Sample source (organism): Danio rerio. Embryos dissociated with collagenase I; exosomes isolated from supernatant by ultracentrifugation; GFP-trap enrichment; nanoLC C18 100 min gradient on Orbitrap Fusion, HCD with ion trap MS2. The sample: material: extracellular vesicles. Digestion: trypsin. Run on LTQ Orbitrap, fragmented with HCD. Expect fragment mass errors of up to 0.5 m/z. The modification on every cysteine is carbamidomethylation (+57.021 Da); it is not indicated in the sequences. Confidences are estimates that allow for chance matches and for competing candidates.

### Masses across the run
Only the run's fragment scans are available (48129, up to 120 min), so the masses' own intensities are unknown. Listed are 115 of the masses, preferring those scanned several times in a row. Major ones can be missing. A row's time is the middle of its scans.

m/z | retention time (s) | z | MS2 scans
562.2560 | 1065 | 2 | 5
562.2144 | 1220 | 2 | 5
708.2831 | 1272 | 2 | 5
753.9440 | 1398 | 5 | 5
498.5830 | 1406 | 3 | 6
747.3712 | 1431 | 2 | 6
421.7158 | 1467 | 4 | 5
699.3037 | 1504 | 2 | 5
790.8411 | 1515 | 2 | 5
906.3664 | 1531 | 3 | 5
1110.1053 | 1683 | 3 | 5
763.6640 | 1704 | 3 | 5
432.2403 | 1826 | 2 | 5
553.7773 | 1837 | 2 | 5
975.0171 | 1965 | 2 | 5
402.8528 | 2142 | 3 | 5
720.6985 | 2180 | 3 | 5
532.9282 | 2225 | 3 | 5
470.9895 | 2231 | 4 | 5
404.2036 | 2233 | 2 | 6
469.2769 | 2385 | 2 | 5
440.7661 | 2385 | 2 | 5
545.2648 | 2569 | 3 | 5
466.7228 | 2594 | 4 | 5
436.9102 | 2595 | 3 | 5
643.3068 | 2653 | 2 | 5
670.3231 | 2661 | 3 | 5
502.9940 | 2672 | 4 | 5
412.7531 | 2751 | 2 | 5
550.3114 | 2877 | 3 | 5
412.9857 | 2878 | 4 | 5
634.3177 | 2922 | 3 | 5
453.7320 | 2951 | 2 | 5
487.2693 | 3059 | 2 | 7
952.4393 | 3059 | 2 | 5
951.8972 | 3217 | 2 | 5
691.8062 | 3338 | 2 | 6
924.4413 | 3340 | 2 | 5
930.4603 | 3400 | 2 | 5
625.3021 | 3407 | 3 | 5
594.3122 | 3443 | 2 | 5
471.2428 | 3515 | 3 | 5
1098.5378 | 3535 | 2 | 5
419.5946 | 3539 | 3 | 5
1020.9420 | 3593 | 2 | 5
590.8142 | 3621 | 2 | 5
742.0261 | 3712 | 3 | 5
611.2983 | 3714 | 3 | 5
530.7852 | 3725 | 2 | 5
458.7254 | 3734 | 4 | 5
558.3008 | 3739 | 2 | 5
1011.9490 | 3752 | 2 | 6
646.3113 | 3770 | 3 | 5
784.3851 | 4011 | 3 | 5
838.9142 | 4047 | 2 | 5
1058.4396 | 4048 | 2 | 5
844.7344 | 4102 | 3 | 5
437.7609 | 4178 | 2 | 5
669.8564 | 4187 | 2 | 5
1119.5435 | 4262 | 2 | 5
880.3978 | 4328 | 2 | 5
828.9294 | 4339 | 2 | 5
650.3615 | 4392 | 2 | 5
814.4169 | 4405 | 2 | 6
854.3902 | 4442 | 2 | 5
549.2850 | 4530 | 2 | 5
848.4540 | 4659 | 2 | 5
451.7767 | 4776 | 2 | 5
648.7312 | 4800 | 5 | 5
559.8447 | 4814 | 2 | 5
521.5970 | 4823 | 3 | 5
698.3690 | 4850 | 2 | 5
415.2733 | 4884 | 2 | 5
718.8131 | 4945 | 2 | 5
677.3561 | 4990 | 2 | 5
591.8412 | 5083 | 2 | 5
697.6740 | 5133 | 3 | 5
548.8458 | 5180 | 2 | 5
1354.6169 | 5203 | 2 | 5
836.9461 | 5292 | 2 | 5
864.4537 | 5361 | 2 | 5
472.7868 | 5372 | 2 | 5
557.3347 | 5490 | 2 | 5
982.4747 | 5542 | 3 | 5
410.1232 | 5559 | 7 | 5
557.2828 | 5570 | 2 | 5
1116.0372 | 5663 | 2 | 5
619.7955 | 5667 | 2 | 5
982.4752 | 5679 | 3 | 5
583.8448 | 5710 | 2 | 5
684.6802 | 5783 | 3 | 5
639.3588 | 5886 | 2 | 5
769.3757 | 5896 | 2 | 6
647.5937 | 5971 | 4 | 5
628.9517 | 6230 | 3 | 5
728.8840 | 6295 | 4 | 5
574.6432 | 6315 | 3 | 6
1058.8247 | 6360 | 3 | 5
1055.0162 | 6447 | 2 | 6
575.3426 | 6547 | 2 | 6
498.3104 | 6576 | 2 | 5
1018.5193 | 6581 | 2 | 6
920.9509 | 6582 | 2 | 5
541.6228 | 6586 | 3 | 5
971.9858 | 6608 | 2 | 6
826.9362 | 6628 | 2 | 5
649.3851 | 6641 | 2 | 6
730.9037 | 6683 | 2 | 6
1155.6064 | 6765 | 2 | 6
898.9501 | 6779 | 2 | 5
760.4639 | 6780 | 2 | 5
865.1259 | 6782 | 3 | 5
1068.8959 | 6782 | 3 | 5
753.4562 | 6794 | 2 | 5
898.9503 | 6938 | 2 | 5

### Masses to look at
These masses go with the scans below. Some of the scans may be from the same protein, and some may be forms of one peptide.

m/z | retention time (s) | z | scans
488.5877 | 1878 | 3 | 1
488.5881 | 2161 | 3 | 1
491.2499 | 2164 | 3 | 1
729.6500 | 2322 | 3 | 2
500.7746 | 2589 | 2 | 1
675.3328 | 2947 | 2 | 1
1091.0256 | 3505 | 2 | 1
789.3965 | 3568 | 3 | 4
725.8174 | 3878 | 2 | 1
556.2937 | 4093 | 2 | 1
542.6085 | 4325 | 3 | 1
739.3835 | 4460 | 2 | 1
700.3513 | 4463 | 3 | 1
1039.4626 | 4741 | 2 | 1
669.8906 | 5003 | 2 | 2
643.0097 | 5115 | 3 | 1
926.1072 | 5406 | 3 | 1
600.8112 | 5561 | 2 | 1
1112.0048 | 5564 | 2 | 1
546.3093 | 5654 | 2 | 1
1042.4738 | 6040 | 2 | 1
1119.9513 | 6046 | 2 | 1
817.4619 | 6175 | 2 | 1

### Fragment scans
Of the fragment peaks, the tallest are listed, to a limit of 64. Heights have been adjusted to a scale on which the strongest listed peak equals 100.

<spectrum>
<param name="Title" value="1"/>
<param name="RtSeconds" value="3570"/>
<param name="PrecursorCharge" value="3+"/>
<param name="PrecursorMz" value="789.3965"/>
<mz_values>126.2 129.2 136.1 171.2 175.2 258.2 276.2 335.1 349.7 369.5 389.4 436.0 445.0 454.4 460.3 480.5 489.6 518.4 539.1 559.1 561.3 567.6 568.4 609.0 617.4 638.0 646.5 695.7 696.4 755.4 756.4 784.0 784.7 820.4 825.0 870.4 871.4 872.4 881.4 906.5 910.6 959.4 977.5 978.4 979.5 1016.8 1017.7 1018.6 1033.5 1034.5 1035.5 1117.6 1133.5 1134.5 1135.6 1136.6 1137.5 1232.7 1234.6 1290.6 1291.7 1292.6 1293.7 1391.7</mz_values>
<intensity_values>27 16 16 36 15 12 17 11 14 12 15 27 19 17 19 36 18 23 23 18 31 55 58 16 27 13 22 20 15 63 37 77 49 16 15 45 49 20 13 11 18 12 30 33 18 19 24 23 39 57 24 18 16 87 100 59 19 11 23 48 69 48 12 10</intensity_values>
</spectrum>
Leading candidate: GNP(+15.99)PTAPSPAAGVVM(+15.99)NLNASGGNIK (speculative, 10%); alternatively GNPP(+15.99)TAPSPAAGVVM(+15.99)NLNASGGNIK (speculative, 10%); alternatively GNPPTAP(+15.99)SPAAGVVM(+15.99)NLNASGGNIK (speculative, 10%); alternatively GNPPTAPSP(+15.99)AAGVVM(+15.99)NLNASGGNIK (speculative, 10%)
Annotation for the first candidate: [(129.2, "y1-H2O"), (567.6, "b13++"), (646.5, "y7"), (695.7, "y14++"), (906.5, "b10"), (959.4, "b11-H2O or b21-H2O++"), (977.5, "b11"), (1034.5, "b12"), (1035.5, "b12 iso1"), (1117.6, "y11-NH3"), (1133.5, "b13"), (1134.5, "y11"), (1232.7, "b14")]

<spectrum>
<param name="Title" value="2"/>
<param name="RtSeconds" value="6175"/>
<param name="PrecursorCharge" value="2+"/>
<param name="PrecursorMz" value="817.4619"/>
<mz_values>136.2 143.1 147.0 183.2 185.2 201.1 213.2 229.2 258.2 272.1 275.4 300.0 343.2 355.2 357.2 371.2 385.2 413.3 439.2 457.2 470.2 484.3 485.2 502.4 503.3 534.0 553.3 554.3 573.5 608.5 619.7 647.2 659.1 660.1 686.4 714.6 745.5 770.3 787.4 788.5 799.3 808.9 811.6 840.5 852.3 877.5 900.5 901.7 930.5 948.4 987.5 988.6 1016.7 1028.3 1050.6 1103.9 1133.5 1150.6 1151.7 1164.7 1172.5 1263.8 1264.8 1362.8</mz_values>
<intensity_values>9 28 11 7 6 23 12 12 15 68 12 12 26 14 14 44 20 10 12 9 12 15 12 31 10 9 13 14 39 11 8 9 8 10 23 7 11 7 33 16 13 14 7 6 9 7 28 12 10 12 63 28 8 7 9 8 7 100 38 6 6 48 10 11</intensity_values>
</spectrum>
Leading candidate: AAEVLYSLTLANIQK (firm, 99%)
Annotation: [(136.2, "Y immonium"), (143.1, "b2"), (147.0, "y1"), (258.2, "y2-NH3"), (272.1, "b3"), (343.2, "a4"), (371.2, "b4"), (385.2, "y7-H2O++"), (484.3, "b5"), (502.4, "y4"), (503.3, "y4 iso1"), (573.5, "y5"), (647.2, "b6"), (686.4, "y6"), (787.4, "y7"), (788.5, "y7 iso1"), (900.5, "y8"), (901.7, "y8 iso1"), (930.5, "b9-H2O"), (948.4, "b9"), (987.5, "y9"), (988.6, "y9 iso1"), (1133.5, "y10-NH3"), (1150.6, "y10"), (1151.7, "y10 iso1"), (1263.8, "y11"), (1264.8, "y11 iso1"), (1362.8, "y12")]

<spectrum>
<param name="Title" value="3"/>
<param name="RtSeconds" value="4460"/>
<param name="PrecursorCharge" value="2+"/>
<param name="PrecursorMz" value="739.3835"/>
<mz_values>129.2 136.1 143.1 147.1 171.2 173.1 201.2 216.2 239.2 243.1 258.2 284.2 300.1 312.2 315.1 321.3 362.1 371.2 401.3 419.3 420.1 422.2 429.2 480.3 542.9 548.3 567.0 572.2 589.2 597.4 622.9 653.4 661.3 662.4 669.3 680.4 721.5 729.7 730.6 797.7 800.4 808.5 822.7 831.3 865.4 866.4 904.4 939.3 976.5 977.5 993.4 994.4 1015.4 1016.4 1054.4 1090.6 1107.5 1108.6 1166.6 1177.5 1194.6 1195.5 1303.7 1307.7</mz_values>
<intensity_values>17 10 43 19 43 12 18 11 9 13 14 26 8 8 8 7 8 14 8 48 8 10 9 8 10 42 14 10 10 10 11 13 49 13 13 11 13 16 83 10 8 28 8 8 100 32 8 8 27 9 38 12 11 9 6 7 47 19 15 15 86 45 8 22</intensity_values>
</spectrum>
Leading candidate: GILSNQGFLEGSQK (firm, 99%)
Annotation: [(129.2, "y1-H2O"), (143.1, "a2"), (147.1, "y1"), (171.2, "b2"), (258.2, "y2-NH3"), (284.2, "b3"), (362.1, "y3"), (371.2, "b4"), (401.3, "y4-H2O"), (419.3, "y4"), (420.1, "y4 iso1"), (548.3, "y5"), (661.3, "y6"), (662.4, "y6 iso1"), (730.6, "prec-H2O++"), (800.4, "b8-NH3"), (808.5, "y7"), (865.4, "y8"), (866.4, "y8 iso1"), (976.5, "y9-NH3"), (977.5, "y9-NH3 iso1"), (993.4, "y9"), (994.4, "y9 iso1"), (1090.6, "y10-NH3"), (1107.5, "y10"), (1108.6, "y10 iso1"), (1177.5, "y11-NH3"), (1194.6, "y11"), (1195.5, "y11 iso1"), (1303.7, "a13"), (1307.7, "y12")]

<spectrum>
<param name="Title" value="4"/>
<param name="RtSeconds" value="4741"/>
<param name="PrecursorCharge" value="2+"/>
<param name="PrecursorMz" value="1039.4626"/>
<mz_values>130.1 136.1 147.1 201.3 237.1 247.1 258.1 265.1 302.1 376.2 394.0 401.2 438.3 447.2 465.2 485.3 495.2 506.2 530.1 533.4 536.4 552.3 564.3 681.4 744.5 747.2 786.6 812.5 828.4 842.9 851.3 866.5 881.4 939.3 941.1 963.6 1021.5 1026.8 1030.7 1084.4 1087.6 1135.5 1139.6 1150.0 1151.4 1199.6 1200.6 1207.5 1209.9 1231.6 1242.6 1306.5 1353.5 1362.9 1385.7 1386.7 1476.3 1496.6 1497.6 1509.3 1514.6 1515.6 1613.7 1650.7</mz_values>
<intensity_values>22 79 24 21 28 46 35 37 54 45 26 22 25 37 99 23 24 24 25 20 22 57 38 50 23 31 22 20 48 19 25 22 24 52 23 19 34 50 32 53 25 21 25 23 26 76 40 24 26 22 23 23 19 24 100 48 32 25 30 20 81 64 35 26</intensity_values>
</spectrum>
Leading candidate: YTEAVEWDQQFENYQK (firm, 99%)
Annotation: [(130.1, "y1-NH3"), (147.1, "y1"), (237.1, "a2"), (247.1, "b2-H2O"), (258.1, "y2-NH3"), (265.1, "b2"), (376.2, "b3-H2O"), (438.3, "y3"), (447.2, "b4-H2O"), (465.2, "b4"), (536.4, "a5"), (552.3, "y4"), (564.3, "b5"), (681.4, "y5"), (828.4, "y6"), (842.9, "y13++"), (1030.7, "prec-H2O++"), (1084.4, "y8"), (1199.6, "y9"), (1200.6, "y9 iso1"), (1385.7, "y10"), (1386.7, "y10 iso1"), (1496.6, "y11-H2O"), (1497.6, "y11-NH3"), (1514.6, "y11"), (1515.6, "y11 iso1"), (1613.7, "y12")]

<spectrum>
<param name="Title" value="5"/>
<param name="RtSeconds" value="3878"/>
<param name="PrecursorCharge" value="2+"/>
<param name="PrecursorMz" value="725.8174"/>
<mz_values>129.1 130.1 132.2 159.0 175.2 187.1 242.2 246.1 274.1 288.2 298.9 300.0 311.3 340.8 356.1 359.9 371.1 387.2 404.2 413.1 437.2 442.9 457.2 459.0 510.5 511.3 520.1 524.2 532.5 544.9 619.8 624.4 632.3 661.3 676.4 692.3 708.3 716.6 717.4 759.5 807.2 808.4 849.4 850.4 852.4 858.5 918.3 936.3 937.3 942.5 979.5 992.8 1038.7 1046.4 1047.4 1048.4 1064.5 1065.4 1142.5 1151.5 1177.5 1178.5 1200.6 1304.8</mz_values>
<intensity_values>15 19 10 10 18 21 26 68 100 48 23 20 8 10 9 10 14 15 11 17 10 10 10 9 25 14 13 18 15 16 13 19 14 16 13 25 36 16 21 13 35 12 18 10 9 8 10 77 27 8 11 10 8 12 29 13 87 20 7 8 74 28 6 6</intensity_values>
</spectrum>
Leading candidate: SWLQEDCEDIR (firm, 99%)
Annotation: [(159.0, "W immonium"), (175.2, "y1"), (246.1, "a2"), (274.1, "b2"), (288.2, "y2"), (387.2, "b3"), (404.2, "y6++"), (692.3, "y5"), (807.2, "y6"), (808.4, "y6 iso1"), (918.3, "y7-H2O"), (936.3, "y7"), (937.3, "y7 iso1"), (1046.4, "y8-H2O"), (1047.4, "y8-NH3"), (1064.5, "y8"), (1065.4, "y8 iso1"), (1177.5, "y9"), (1178.5, "y9 iso1")]

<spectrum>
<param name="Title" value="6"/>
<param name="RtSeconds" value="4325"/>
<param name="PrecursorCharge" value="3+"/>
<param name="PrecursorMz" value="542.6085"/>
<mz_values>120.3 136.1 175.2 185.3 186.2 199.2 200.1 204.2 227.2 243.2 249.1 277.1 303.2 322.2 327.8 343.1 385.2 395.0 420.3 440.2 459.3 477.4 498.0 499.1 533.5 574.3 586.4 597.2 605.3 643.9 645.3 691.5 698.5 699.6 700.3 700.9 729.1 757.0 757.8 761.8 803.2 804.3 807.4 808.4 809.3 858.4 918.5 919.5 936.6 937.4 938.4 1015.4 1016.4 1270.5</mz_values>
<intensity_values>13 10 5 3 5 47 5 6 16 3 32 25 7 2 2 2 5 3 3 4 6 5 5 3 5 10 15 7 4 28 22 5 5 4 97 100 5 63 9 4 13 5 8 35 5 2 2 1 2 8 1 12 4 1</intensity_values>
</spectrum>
Leading candidate: LLIDRPDGTYCFR (firm, 99%)
Annotation: [(136.1, "Y immonium"), (175.2, "y1"), (199.2, "a2"), (227.2, "b2"), (586.4, "y9++"), (643.9, "y10++ or b11-H2O++"), (645.3, "y4"), (700.3, "y11++"), (757.0, "y12++"), (803.2, "y6"), (804.3, "y6 iso1"), (918.5, "y7"), (919.5, "y7 iso1"), (1015.4, "y8"), (1016.4, "y8 iso1")]

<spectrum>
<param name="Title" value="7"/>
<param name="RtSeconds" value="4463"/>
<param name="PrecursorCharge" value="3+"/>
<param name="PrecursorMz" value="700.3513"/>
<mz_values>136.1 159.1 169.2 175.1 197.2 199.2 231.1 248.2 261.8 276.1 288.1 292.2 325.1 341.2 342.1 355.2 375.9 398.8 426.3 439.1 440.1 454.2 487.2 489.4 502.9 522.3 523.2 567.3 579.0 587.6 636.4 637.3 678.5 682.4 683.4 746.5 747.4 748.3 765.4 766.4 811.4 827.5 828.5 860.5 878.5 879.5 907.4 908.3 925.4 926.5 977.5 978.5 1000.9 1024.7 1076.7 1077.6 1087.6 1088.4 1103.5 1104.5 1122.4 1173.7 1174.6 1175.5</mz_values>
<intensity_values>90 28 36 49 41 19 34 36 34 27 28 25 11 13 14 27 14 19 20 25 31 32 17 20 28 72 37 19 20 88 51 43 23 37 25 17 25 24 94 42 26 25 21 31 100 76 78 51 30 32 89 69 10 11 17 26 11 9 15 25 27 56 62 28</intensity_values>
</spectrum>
Leading candidate: QFYQDDGAPVVIENPHLR isolated at M+1 (firm, 99%)
Annotation: [(136.1, "Y immonium"), (175.1, "y1"), (248.2, "a2"), (261.8, "y4++"), (276.1, "b2"), (288.1, "y2"), (439.1, "b3"), (489.4, "y8++"), (502.9, "b9-H2O++"), (522.3, "y4"), (567.3, "b4"), (587.6, "y10++"), (636.4, "y5"), (682.4, "b5"), (747.4, "y6-H2O"), (765.4, "y6"), (878.5, "y7"), (925.4, "b8"), (977.5, "y8"), (978.5, "y8 iso1"), (1076.7, "y9"), (1103.5, "b10-H2O"), (1104.5, "b10-NH3"), (1173.7, "y10")]

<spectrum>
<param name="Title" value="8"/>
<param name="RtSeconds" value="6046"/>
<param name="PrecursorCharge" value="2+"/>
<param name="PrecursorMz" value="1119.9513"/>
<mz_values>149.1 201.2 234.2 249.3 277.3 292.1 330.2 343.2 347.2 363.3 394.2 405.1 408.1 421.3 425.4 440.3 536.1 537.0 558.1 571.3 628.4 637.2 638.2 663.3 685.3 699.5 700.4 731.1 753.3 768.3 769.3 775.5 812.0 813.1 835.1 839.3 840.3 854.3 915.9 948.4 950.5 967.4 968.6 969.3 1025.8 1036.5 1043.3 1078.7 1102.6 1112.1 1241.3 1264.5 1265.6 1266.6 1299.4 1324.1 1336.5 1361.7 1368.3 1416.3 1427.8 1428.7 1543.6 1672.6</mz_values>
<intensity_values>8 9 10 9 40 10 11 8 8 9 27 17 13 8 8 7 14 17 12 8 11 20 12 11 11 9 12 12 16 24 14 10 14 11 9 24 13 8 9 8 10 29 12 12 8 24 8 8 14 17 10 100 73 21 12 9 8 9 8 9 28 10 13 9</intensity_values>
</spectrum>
Leading candidate: FEMCEDYPSIQAMGWCSK (firm, 99%)
Annotation: [(234.2, "y2"), (277.3, "b2"), (394.2, "y3"), (408.1, "b3"), (637.2, "y5"), (768.3, "y6"), (769.3, "y6 iso1"), (839.3, "y7"), (840.3, "y7 iso1"), (967.4, "y8"), (968.6, "y8 iso1"), (1264.5, "y11"), (1265.6, "y11 iso1"), (1427.8, "y12"), (1428.7, "y12 iso1")]

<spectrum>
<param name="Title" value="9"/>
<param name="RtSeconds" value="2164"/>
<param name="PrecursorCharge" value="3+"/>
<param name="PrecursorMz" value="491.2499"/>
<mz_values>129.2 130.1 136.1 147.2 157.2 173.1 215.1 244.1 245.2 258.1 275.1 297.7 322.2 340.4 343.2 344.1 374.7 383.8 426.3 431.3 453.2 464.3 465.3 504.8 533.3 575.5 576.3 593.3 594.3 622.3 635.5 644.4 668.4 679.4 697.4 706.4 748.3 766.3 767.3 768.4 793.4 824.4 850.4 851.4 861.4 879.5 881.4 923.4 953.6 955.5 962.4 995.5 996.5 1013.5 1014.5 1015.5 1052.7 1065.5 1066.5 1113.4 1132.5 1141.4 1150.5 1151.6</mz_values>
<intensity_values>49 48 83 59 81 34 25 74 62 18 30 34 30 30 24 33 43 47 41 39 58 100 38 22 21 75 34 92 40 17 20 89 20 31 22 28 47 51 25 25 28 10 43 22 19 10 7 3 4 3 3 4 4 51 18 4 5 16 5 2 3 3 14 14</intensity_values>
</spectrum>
Leading candidate: ALHHYGSIEGPYK (firm, 99%)
Annotation: [(129.2, "y1-H2O"), (136.1, "Y immonium"), (147.2, "y1"), (157.2, "a2"), (322.2, "b3"), (340.4, "b6++"), (374.7, "b7-H2O++"), (383.8, "b7++"), (464.3, "y4"), (465.3, "y4 iso1"), (504.8, "b9++"), (533.3, "b10++"), (593.3, "y5"), (594.3, "y5 iso1"), (622.3, "b5"), (635.5, "y11-H2O++"), (644.4, "y11++"), (679.4, "b6"), (706.4, "y6"), (766.3, "b7"), (767.3, "b7 iso1"), (793.4, "y7"), (850.4, "y8"), (851.4, "y8 iso1"), (861.4, "b8-H2O"), (879.5, "b8"), (995.5, "y9-H2O"), (1013.5, "y9"), (1014.5, "y9 iso1"), (1065.5, "b10"), (1066.5, "b10 iso1"), (1132.5, "y10-H2O"), (1150.5, "y10")]

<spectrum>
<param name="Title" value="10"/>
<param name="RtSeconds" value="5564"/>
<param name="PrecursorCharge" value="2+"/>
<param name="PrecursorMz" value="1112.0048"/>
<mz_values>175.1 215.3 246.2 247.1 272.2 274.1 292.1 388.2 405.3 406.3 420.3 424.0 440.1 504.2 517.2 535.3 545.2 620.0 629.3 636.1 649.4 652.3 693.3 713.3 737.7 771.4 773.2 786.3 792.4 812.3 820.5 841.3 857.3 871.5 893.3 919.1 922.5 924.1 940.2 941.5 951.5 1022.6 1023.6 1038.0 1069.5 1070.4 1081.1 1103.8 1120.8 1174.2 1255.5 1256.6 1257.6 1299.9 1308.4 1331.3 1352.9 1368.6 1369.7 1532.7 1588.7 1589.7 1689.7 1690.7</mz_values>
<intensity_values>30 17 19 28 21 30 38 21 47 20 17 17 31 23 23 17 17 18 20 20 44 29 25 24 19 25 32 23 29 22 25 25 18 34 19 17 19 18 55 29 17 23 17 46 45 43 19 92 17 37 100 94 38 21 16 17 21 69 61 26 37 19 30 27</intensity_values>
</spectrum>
Leading candidate: QYLETGYIWEQYNDSTGR (firm, 99%)
Annotation: [(175.1, "y1"), (274.1, "b2-H2O"), (292.1, "b2"), (388.2, "b3-NH3"), (405.3, "b3"), (420.3, "y4"), (517.2, "b4-NH3 or y5-H2O"), (535.3, "y5"), (649.4, "y6"), (812.3, "y7"), (951.5, "b8-NH3"), (1069.5, "y9"), (1103.8, "prec-NH3++"), (1255.5, "y10"), (1256.6, "y10 iso1"), (1368.6, "y11"), (1369.7, "y11 iso1"), (1588.7, "y13"), (1589.7, "y13 iso1"), (1689.7, "y14"), (1690.7, "y14 iso1")]

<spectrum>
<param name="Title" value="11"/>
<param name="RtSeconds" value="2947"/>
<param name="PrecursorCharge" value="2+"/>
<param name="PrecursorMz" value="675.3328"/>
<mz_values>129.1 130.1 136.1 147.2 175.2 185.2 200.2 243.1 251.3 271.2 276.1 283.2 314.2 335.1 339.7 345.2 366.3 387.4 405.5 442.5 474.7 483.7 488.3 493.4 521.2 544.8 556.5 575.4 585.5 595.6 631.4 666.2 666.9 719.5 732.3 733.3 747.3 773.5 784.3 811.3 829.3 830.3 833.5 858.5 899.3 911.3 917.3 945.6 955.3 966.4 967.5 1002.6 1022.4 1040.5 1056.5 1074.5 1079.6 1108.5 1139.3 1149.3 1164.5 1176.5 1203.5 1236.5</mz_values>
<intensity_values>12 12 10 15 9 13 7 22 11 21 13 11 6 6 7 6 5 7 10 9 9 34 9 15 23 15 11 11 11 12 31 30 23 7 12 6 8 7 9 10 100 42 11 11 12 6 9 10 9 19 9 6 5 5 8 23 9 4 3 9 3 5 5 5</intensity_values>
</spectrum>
Leading candidate: (+42.01)-DLLHPTPEEEK (fair, 75%)
Annotation: [(129.1, "y1-H2O"), (147.2, "y1"), (243.1, "a2"), (271.2, "b2"), (276.1, "y2"), (366.3, "b3-H2O"), (483.7, "y8++"), (521.2, "b4"), (631.4, "y5"), (666.2, "prec-H2O++"), (719.5, "b6"), (732.3, "y6"), (733.3, "y6 iso1"), (829.3, "y7"), (830.3, "y7 iso1"), (945.6, "b8"), (966.4, "y8"), (967.5, "y8 iso1"), (1056.5, "b9-H2O"), (1074.5, "b9"), (1079.6, "y9"), (1203.5, "b10")]

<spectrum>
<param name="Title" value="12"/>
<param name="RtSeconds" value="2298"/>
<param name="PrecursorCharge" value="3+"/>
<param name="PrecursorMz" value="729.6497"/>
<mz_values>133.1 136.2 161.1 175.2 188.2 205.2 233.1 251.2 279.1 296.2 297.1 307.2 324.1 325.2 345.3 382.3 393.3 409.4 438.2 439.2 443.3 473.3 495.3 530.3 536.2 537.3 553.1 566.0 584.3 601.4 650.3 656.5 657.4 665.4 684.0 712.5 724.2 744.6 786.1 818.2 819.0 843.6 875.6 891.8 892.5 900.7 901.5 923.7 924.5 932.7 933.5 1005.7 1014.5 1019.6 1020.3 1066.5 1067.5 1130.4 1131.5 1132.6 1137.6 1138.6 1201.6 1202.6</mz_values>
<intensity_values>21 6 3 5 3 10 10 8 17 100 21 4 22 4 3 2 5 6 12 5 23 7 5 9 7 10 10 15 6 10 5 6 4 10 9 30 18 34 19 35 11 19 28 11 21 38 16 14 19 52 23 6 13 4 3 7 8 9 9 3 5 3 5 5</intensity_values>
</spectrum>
Leading candidate: CYNDFGTQAHTNQIQSM(+15.99)R (firm, 99%)
Annotation: [(133.1, "a1"), (136.2, "Y immonium"), (175.2, "y1"), (205.2, "y3++"), (296.2, "a2"), (324.1, "b2"), (409.4, "y3"), (438.2, "b3"), (536.2, "b4-NH3"), (537.3, "y4"), (553.1, "b4"), (566.0, "y9++"), (601.4, "y10++"), (650.3, "y5"), (656.5, "y11-H2O++"), (665.4, "y11++"), (744.6, "y13++"), (818.2, "y14++"), (875.6, "y15++"), (892.5, "y7"), (924.5, "b16-H2O++"), (932.7, "y16++"), (933.5, "b16++"), (1130.4, "y9"), (1201.6, "y10"), (1202.6, "y10 iso1")]

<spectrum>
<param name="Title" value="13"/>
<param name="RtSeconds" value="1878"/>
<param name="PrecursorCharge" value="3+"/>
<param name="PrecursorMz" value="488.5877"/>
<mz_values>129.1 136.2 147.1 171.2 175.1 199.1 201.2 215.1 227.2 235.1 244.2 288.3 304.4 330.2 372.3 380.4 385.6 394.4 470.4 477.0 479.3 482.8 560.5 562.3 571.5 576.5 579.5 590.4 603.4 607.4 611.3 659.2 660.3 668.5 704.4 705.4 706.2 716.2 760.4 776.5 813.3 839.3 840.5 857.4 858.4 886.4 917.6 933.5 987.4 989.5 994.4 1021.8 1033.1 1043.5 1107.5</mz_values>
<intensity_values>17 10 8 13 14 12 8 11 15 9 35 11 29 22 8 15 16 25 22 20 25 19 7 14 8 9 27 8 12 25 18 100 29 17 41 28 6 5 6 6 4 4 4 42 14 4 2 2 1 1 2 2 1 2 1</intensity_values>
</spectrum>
Leading candidate: KDLLHPTPEEER (firm, 99%)
Annotation: [(175.1, "y1"), (244.2, "b2"), (304.4, "b5++ or y2"), (330.2, "y5++"), (394.4, "b7-H2O++"), (470.4, "b4"), (482.8, "prec-H2O+++"), (562.3, "y4"), (590.4, "b5-NH3"), (607.4, "b5"), (611.3, "y10++"), (659.2, "y5"), (660.3, "y5 iso1"), (668.5, "y11++"), (704.4, "b6"), (760.4, "y6"), (839.3, "y7-H2O"), (857.4, "y7"), (858.4, "y7 iso1"), (994.4, "y8"), (1107.5, "y9")]

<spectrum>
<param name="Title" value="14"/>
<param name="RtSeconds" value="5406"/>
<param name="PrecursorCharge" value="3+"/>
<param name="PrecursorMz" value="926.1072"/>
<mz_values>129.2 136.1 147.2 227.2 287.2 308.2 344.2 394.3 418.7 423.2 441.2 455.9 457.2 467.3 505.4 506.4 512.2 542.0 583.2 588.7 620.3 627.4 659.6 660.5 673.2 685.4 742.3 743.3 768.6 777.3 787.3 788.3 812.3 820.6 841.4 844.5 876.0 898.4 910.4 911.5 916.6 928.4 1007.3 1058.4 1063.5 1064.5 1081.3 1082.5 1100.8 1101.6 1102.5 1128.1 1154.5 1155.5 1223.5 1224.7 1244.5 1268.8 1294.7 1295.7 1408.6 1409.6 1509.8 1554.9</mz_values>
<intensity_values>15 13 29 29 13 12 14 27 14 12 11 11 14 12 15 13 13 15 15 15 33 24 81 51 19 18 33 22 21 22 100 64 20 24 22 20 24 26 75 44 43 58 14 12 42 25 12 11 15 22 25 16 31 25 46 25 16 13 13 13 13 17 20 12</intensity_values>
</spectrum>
Leading candidate: AYHEQLSVPEITNACFEPANQMVK (firm, 99%)
Annotation: [(136.1, "Y immonium"), (147.2, "y1"), (344.2, "a3"), (394.3, "y7++"), (505.4, "y4"), (742.3, "b6"), (777.3, "b14++"), (787.3, "y7"), (788.3, "y7 iso1"), (812.3, "b7-NH3 or y14++"), (898.4, "y8-H2O"), (910.4, "b8-H2O"), (911.5, "b8-H2O iso1"), (916.6, "y8"), (928.4, "b8"), (1063.5, "y9"), (1064.5, "y9 iso1"), (1154.5, "b10"), (1155.5, "b10 iso1"), (1223.5, "y10"), (1224.7, "y10 iso1"), (1294.7, "y11"), (1295.7, "y11 iso1"), (1408.6, "y12")]

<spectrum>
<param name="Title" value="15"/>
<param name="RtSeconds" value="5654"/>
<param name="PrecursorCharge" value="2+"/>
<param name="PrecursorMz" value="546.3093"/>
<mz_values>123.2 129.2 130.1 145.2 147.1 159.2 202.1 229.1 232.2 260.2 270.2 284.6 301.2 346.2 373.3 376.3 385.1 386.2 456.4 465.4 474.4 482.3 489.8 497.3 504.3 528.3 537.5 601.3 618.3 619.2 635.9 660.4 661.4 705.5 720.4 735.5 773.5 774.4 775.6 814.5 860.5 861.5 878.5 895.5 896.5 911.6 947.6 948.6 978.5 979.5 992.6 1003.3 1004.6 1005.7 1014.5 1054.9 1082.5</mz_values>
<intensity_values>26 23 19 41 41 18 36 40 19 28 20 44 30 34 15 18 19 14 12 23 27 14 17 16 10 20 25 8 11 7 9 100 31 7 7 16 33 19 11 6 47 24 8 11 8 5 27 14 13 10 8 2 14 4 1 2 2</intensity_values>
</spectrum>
Leading candidate: SGSSIWTILK (firm, 99%)
Annotation: [(129.2, "y1-H2O"), (145.2, "b2"), (147.1, "y1"), (159.2, "W immonium"), (232.2, "b3"), (260.2, "y2"), (301.2, "b4-H2O"), (373.3, "y3"), (456.4, "y4-H2O"), (474.4, "y4"), (537.5, "prec-H2O++"), (601.3, "b6-NH3"), (618.3, "b6"), (660.4, "y5"), (661.4, "y5 iso1"), (773.5, "y6"), (774.4, "y6 iso1"), (814.5, "b8-H2O"), (860.5, "y7"), (861.5, "y7 iso1"), (947.6, "y8"), (948.6, "y8 iso1"), (1004.6, "y9"), (1005.7, "y9 iso1")]

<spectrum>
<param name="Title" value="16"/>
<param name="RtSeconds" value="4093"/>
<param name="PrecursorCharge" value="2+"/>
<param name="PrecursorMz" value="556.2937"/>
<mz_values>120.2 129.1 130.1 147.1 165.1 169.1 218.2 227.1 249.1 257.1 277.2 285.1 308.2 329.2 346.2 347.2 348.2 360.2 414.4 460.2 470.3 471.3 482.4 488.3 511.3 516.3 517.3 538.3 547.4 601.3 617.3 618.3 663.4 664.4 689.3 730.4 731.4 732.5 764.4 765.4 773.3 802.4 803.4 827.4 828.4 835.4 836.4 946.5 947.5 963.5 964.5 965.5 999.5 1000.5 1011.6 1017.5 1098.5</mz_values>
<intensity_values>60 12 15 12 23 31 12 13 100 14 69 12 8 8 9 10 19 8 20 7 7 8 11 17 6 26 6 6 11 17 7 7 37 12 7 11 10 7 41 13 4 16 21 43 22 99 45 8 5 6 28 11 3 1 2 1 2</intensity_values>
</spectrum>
Leading candidate: FEATFGLQAK (firm, 99%)
Annotation: [(129.1, "y1-H2O"), (130.1, "y1-NH3"), (147.1, "y1"), (218.2, "y2"), (249.1, "a2"), (277.2, "b2"), (329.2, "y3-NH3"), (346.2, "y3"), (348.2, "b3"), (516.3, "y5"), (517.3, "y5 iso1"), (547.4, "prec-H2O++"), (663.4, "y6"), (664.4, "y6 iso1"), (764.4, "y7"), (765.4, "y7 iso1"), (835.4, "y8"), (836.4, "y8 iso1"), (946.5, "y9-H2O"), (964.5, "y9"), (965.5, "b9")]

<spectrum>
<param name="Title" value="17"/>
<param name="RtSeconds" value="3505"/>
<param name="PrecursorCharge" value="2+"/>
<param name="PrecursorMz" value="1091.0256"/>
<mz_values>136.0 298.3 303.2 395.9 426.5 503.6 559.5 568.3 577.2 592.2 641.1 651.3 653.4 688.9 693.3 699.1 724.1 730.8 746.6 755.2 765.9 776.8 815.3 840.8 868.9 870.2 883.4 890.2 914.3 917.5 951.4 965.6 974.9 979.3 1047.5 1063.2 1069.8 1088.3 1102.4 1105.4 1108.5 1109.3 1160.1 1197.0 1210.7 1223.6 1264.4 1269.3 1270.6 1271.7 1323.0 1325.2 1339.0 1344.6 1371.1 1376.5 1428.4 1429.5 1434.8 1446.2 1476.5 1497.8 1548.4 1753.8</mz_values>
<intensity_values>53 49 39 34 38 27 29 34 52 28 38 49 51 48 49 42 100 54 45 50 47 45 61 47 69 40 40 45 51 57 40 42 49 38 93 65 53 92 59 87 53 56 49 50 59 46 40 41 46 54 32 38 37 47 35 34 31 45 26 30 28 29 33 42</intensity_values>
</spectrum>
Leading candidate: unknown

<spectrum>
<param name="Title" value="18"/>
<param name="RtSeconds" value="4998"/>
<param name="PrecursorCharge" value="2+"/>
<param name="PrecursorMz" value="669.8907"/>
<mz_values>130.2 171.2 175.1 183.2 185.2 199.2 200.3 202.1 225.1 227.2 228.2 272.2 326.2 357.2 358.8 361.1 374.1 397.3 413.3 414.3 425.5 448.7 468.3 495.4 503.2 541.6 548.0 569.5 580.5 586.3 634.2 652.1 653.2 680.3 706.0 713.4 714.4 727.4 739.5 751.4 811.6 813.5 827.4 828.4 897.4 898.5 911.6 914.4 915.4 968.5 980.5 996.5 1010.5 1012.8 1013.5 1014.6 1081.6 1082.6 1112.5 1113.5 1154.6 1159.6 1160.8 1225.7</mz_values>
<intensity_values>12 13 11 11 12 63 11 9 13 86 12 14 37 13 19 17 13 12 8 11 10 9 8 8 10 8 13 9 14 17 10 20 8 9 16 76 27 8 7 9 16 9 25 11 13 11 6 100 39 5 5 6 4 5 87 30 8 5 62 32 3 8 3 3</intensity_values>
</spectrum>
Leading candidate: LLVVSNPLEQAR (firm, 99%)
Annotation: [(175.1, "y1"), (199.2, "a2"), (227.2, "b2"), (326.2, "b3"), (357.2, "y6++ or y3-NH3"), (374.1, "y3"), (397.3, "a4"), (414.3, "y7++"), (503.2, "y4"), (713.4, "y6"), (714.4, "y6 iso1"), (827.4, "y7"), (828.4, "y7 iso1"), (897.4, "y8-NH3"), (914.4, "y8"), (915.4, "y8 iso1"), (996.5, "y9-NH3"), (1013.5, "y9"), (1014.6, "y9 iso1"), (1112.5, "y10"), (1113.5, "y10 iso1"), (1225.7, "y11")]

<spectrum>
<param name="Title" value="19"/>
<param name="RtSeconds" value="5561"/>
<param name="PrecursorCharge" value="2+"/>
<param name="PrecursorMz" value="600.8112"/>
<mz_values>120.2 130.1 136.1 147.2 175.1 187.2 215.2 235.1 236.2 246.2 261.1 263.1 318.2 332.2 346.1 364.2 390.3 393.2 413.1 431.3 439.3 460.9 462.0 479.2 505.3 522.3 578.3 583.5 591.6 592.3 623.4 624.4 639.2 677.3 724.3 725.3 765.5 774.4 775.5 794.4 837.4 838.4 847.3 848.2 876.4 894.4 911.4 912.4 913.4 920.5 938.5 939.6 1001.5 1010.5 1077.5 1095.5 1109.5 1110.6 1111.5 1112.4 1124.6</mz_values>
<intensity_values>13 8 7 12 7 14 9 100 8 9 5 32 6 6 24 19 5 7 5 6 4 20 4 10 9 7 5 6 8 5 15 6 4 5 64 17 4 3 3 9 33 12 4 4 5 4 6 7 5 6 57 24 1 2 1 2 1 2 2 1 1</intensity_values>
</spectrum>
Leading candidate: DFTLTTEFVK (firm, 99%)
Annotation: [(120.2, "F immonium"), (130.1, "y1-NH3"), (147.2, "y1"), (235.1, "a2"), (246.2, "y2"), (263.1, "b2"), (346.1, "b3-H2O"), (364.2, "b3"), (393.2, "y3"), (460.9, "y8-H2O++"), (505.3, "y4-NH3"), (522.3, "y4"), (578.3, "b5"), (623.4, "y5"), (624.4, "y5 iso1"), (724.3, "y6"), (725.3, "y6 iso1"), (837.4, "y7"), (838.4, "y7 iso1"), (920.5, "y8-H2O"), (938.5, "y8"), (939.6, "y8 iso1")]

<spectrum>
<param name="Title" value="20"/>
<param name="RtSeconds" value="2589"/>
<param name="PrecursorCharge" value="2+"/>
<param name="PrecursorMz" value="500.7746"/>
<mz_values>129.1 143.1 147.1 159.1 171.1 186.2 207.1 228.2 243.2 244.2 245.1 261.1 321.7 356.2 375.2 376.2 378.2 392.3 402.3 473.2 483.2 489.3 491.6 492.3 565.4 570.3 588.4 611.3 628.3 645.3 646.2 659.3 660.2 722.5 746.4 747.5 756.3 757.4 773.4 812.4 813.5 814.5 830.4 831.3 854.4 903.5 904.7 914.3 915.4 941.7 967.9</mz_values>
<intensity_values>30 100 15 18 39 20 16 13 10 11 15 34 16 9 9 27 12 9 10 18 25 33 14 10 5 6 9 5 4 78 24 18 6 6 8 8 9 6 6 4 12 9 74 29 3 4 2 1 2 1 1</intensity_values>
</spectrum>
Leading candidate: GLGQGVLDNK (firm, 99%)
Annotation: [(129.1, "y1-H2O"), (143.1, "a2"), (147.1, "y1"), (171.1, "b2"), (228.2, "b3"), (243.2, "y2-H2O"), (244.2, "y2-NH3"), (261.1, "y2"), (356.2, "b4"), (376.2, "y3"), (378.2, "y7-H2O++"), (489.3, "y4"), (491.6, "prec-H2O++"), (570.3, "y5-H2O"), (588.4, "y5"), (628.3, "y6-NH3"), (645.3, "y6"), (646.2, "y6 iso1"), (722.5, "b8-H2O"), (756.3, "y7-NH3"), (773.4, "y7"), (812.4, "y8-H2O"), (813.5, "y8-NH3"), (830.4, "y8"), (831.3, "y8 iso1"), (854.4, "b9")]

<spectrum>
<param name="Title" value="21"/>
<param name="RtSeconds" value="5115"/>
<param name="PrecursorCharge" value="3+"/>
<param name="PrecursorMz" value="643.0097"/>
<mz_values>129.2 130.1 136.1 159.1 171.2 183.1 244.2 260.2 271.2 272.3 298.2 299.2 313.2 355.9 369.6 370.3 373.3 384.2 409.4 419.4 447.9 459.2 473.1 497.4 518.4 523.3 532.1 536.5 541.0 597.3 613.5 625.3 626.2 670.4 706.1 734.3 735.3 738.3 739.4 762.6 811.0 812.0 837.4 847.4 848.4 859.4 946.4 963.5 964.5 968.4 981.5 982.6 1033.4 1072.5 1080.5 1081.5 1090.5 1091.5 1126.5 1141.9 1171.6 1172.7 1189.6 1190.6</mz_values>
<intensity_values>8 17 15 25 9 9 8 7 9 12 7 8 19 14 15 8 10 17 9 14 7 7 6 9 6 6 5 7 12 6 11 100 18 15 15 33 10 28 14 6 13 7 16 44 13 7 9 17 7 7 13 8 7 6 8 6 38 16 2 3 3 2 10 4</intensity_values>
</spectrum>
Leading candidate: ERPNQLVGSVLTDELEK (good, 95%)
Annotation: [(313.2, "b5++"), (369.6, "b6++"), (419.4, "b7++"), (447.9, "b8++"), (497.4, "b4"), (518.4, "y4"), (541.0, "b10++"), (625.3, "b5"), (626.2, "b5 iso1"), (734.3, "y6"), (735.3, "y6 iso1"), (738.3, "b6"), (739.4, "b6 iso1"), (837.4, "b7"), (847.4, "y7"), (848.4, "y7 iso1"), (946.4, "y8"), (963.5, "b9-H2O"), (981.5, "b9"), (982.6, "b9 iso1"), (1033.4, "y9"), (1072.5, "y10-H2O"), (1080.5, "b10"), (1081.5, "b10 iso1"), (1090.5, "y10"), (1091.5, "y10 iso1"), (1171.6, "y11-H2O"), (1172.7, "y11-H2O iso1"), (1189.6, "y11"), (1190.6, "y11 iso1")]

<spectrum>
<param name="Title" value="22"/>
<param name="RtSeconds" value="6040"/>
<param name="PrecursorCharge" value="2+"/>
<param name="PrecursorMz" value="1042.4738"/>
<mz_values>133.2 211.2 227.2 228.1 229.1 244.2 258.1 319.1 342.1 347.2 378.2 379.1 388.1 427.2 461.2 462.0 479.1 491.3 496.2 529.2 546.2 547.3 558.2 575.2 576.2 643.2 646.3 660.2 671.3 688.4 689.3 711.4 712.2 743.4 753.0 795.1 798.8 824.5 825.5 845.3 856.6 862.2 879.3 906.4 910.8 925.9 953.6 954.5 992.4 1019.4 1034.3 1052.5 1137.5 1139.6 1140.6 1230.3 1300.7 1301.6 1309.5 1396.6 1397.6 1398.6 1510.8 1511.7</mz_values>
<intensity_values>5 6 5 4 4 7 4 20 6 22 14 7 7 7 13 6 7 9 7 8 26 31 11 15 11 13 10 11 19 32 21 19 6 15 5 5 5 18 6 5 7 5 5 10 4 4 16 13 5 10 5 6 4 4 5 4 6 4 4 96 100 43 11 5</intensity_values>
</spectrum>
Leading candidate: CWNNLPCSVELGYICAK (firm, 99%)
Annotation: [(133.2, "a1"), (319.1, "a2"), (347.2, "b2"), (378.2, "y3"), (461.2, "b3"), (491.3, "y4"), (547.3, "a4"), (558.2, "b4-NH3"), (575.2, "b4"), (660.2, "a5"), (671.3, "b5-NH3"), (688.4, "b5"), (711.4, "y6"), (712.2, "y6 iso1"), (824.5, "y7"), (825.5, "y7 iso1"), (953.6, "y8"), (1052.5, "y9"), (1139.6, "y10"), (1396.6, "y12"), (1397.6, "y12 iso1")]

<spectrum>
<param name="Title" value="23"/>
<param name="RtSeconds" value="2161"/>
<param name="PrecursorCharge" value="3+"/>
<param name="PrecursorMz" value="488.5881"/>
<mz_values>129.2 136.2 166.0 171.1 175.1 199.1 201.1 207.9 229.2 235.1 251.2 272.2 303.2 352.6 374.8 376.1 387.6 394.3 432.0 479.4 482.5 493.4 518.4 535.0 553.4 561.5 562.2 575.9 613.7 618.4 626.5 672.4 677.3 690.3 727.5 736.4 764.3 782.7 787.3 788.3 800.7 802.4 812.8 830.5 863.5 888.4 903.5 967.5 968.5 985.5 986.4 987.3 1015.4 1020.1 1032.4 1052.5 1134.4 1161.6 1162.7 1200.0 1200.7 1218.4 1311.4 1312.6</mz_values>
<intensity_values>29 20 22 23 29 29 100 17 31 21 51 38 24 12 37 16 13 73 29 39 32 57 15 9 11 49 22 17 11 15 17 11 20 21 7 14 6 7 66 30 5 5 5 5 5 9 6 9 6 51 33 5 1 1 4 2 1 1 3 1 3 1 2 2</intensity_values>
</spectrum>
Leading candidate: DLLHPTPEEEKR (firm, 99%)
Annotation: [(175.1, "y1"), (201.1, "a2"), (229.2, "b2"), (303.2, "y2"), (387.6, "b7++"), (394.3, "y6++"), (432.0, "y3"), (479.4, "b4"), (482.5, "prec-H2O+++"), (493.4, "y8++"), (561.5, "y4"), (618.4, "y10++"), (672.4, "y5-H2O"), (677.3, "b6"), (690.3, "y5"), (787.3, "y6"), (788.3, "y6 iso1"), (888.4, "y7"), (903.5, "b8"), (967.5, "y8-H2O"), (985.5, "y8"), (986.4, "y8 iso1"), (1032.4, "b9"), (1161.6, "b10")]

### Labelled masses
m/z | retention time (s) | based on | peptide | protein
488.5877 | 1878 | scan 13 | KDLLHPTPEEER | rps27.1
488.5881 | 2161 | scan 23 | DLLHPTPEEEKR | a variant or close relative of rps27.1
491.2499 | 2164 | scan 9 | ALHHYGSIEGPYK | mogs
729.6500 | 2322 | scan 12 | CYNDFGTQAHTNQIQSM(+15.99)R | cryba2b
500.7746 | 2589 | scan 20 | GLGQGVLDNK | man2a1
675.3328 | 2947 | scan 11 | (+42.01)-DLLHPTPEEEK (uncertain) | a variant or close relative of rps27.1, if the peptide is right
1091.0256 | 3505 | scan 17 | unknown | -
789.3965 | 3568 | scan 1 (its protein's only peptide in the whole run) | GNP(+15.99)PTAPSPAAGVVM(+15.99)NLNASGGNIK (only a guess) | si:ch211-114l13.9, if the peptide is right (rests on one peptide)
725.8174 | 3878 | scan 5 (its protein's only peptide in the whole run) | SWLQEDCEDIR | enpp1 (rests on one peptide)
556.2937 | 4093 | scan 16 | FEATFGLQAK | mogs
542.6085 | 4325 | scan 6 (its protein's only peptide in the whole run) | LLIDRPDGTYCFR | nip7 (rests on one peptide)
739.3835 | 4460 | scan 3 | GILSNQGFLEGSQK | itga2.2
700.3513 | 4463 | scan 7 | QFYQDDGAPVVIENPHLR isolated at M+1 | man2a1
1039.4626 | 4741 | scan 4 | YTEAVEWDQQFENYQK | man2a1
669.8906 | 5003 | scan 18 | LLVVSNPLEQAR | man2a1
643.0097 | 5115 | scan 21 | ERPNQLVGSVLTDELEK | mogs
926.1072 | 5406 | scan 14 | AYHEQLSVPEITNACFEPANQMVK | tuba4l
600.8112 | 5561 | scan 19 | DFTLTTEFVK | mogs
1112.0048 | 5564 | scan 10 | QYLETGYIWEQYNDSTGR | mogs
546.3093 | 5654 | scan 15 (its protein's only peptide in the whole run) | SGSSIWTILK | alg3 (rests on one peptide)
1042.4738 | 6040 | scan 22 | CWNNLPCSVELGYICAK | si:ch211-125e6.12
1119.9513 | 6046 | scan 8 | FEMCEDYPSIQAMGWCSK | cryba2b
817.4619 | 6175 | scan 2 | AAEVLYSLTLANIQK | man2a1

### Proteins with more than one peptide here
- Scans 2, 4, 7, 18 and 20: 5 peptides of Alpha-mannosidase (man2a1, A0A0R4IVS5). These scans cover residues 427-442, 528-542, 651-662, 754-771 and 971-980 of its 1150 residues.
- Scans 8 and 12: 2 peptides of Beta-crystallin A2 (cryba2b, Q45FX9). These scans cover residues 121-138 and 176-193 of its 197 residues.
- Scans 9, 10, 16, 19 and 21: 5 peptides of Mannosyl-oligosaccharide glucosidase isoform X1 (mogs, A0AC58JCS0). These scans cover residues 163-172, 342-358, 367-376, 769-781 and 802-819 of its 841 residues.
- Scans 13 and 23: 2 peptides of 40S ribosomal protein S27 (rps27.1, Q4VBV2) or of its close relatives. Scan 11 may belong here too.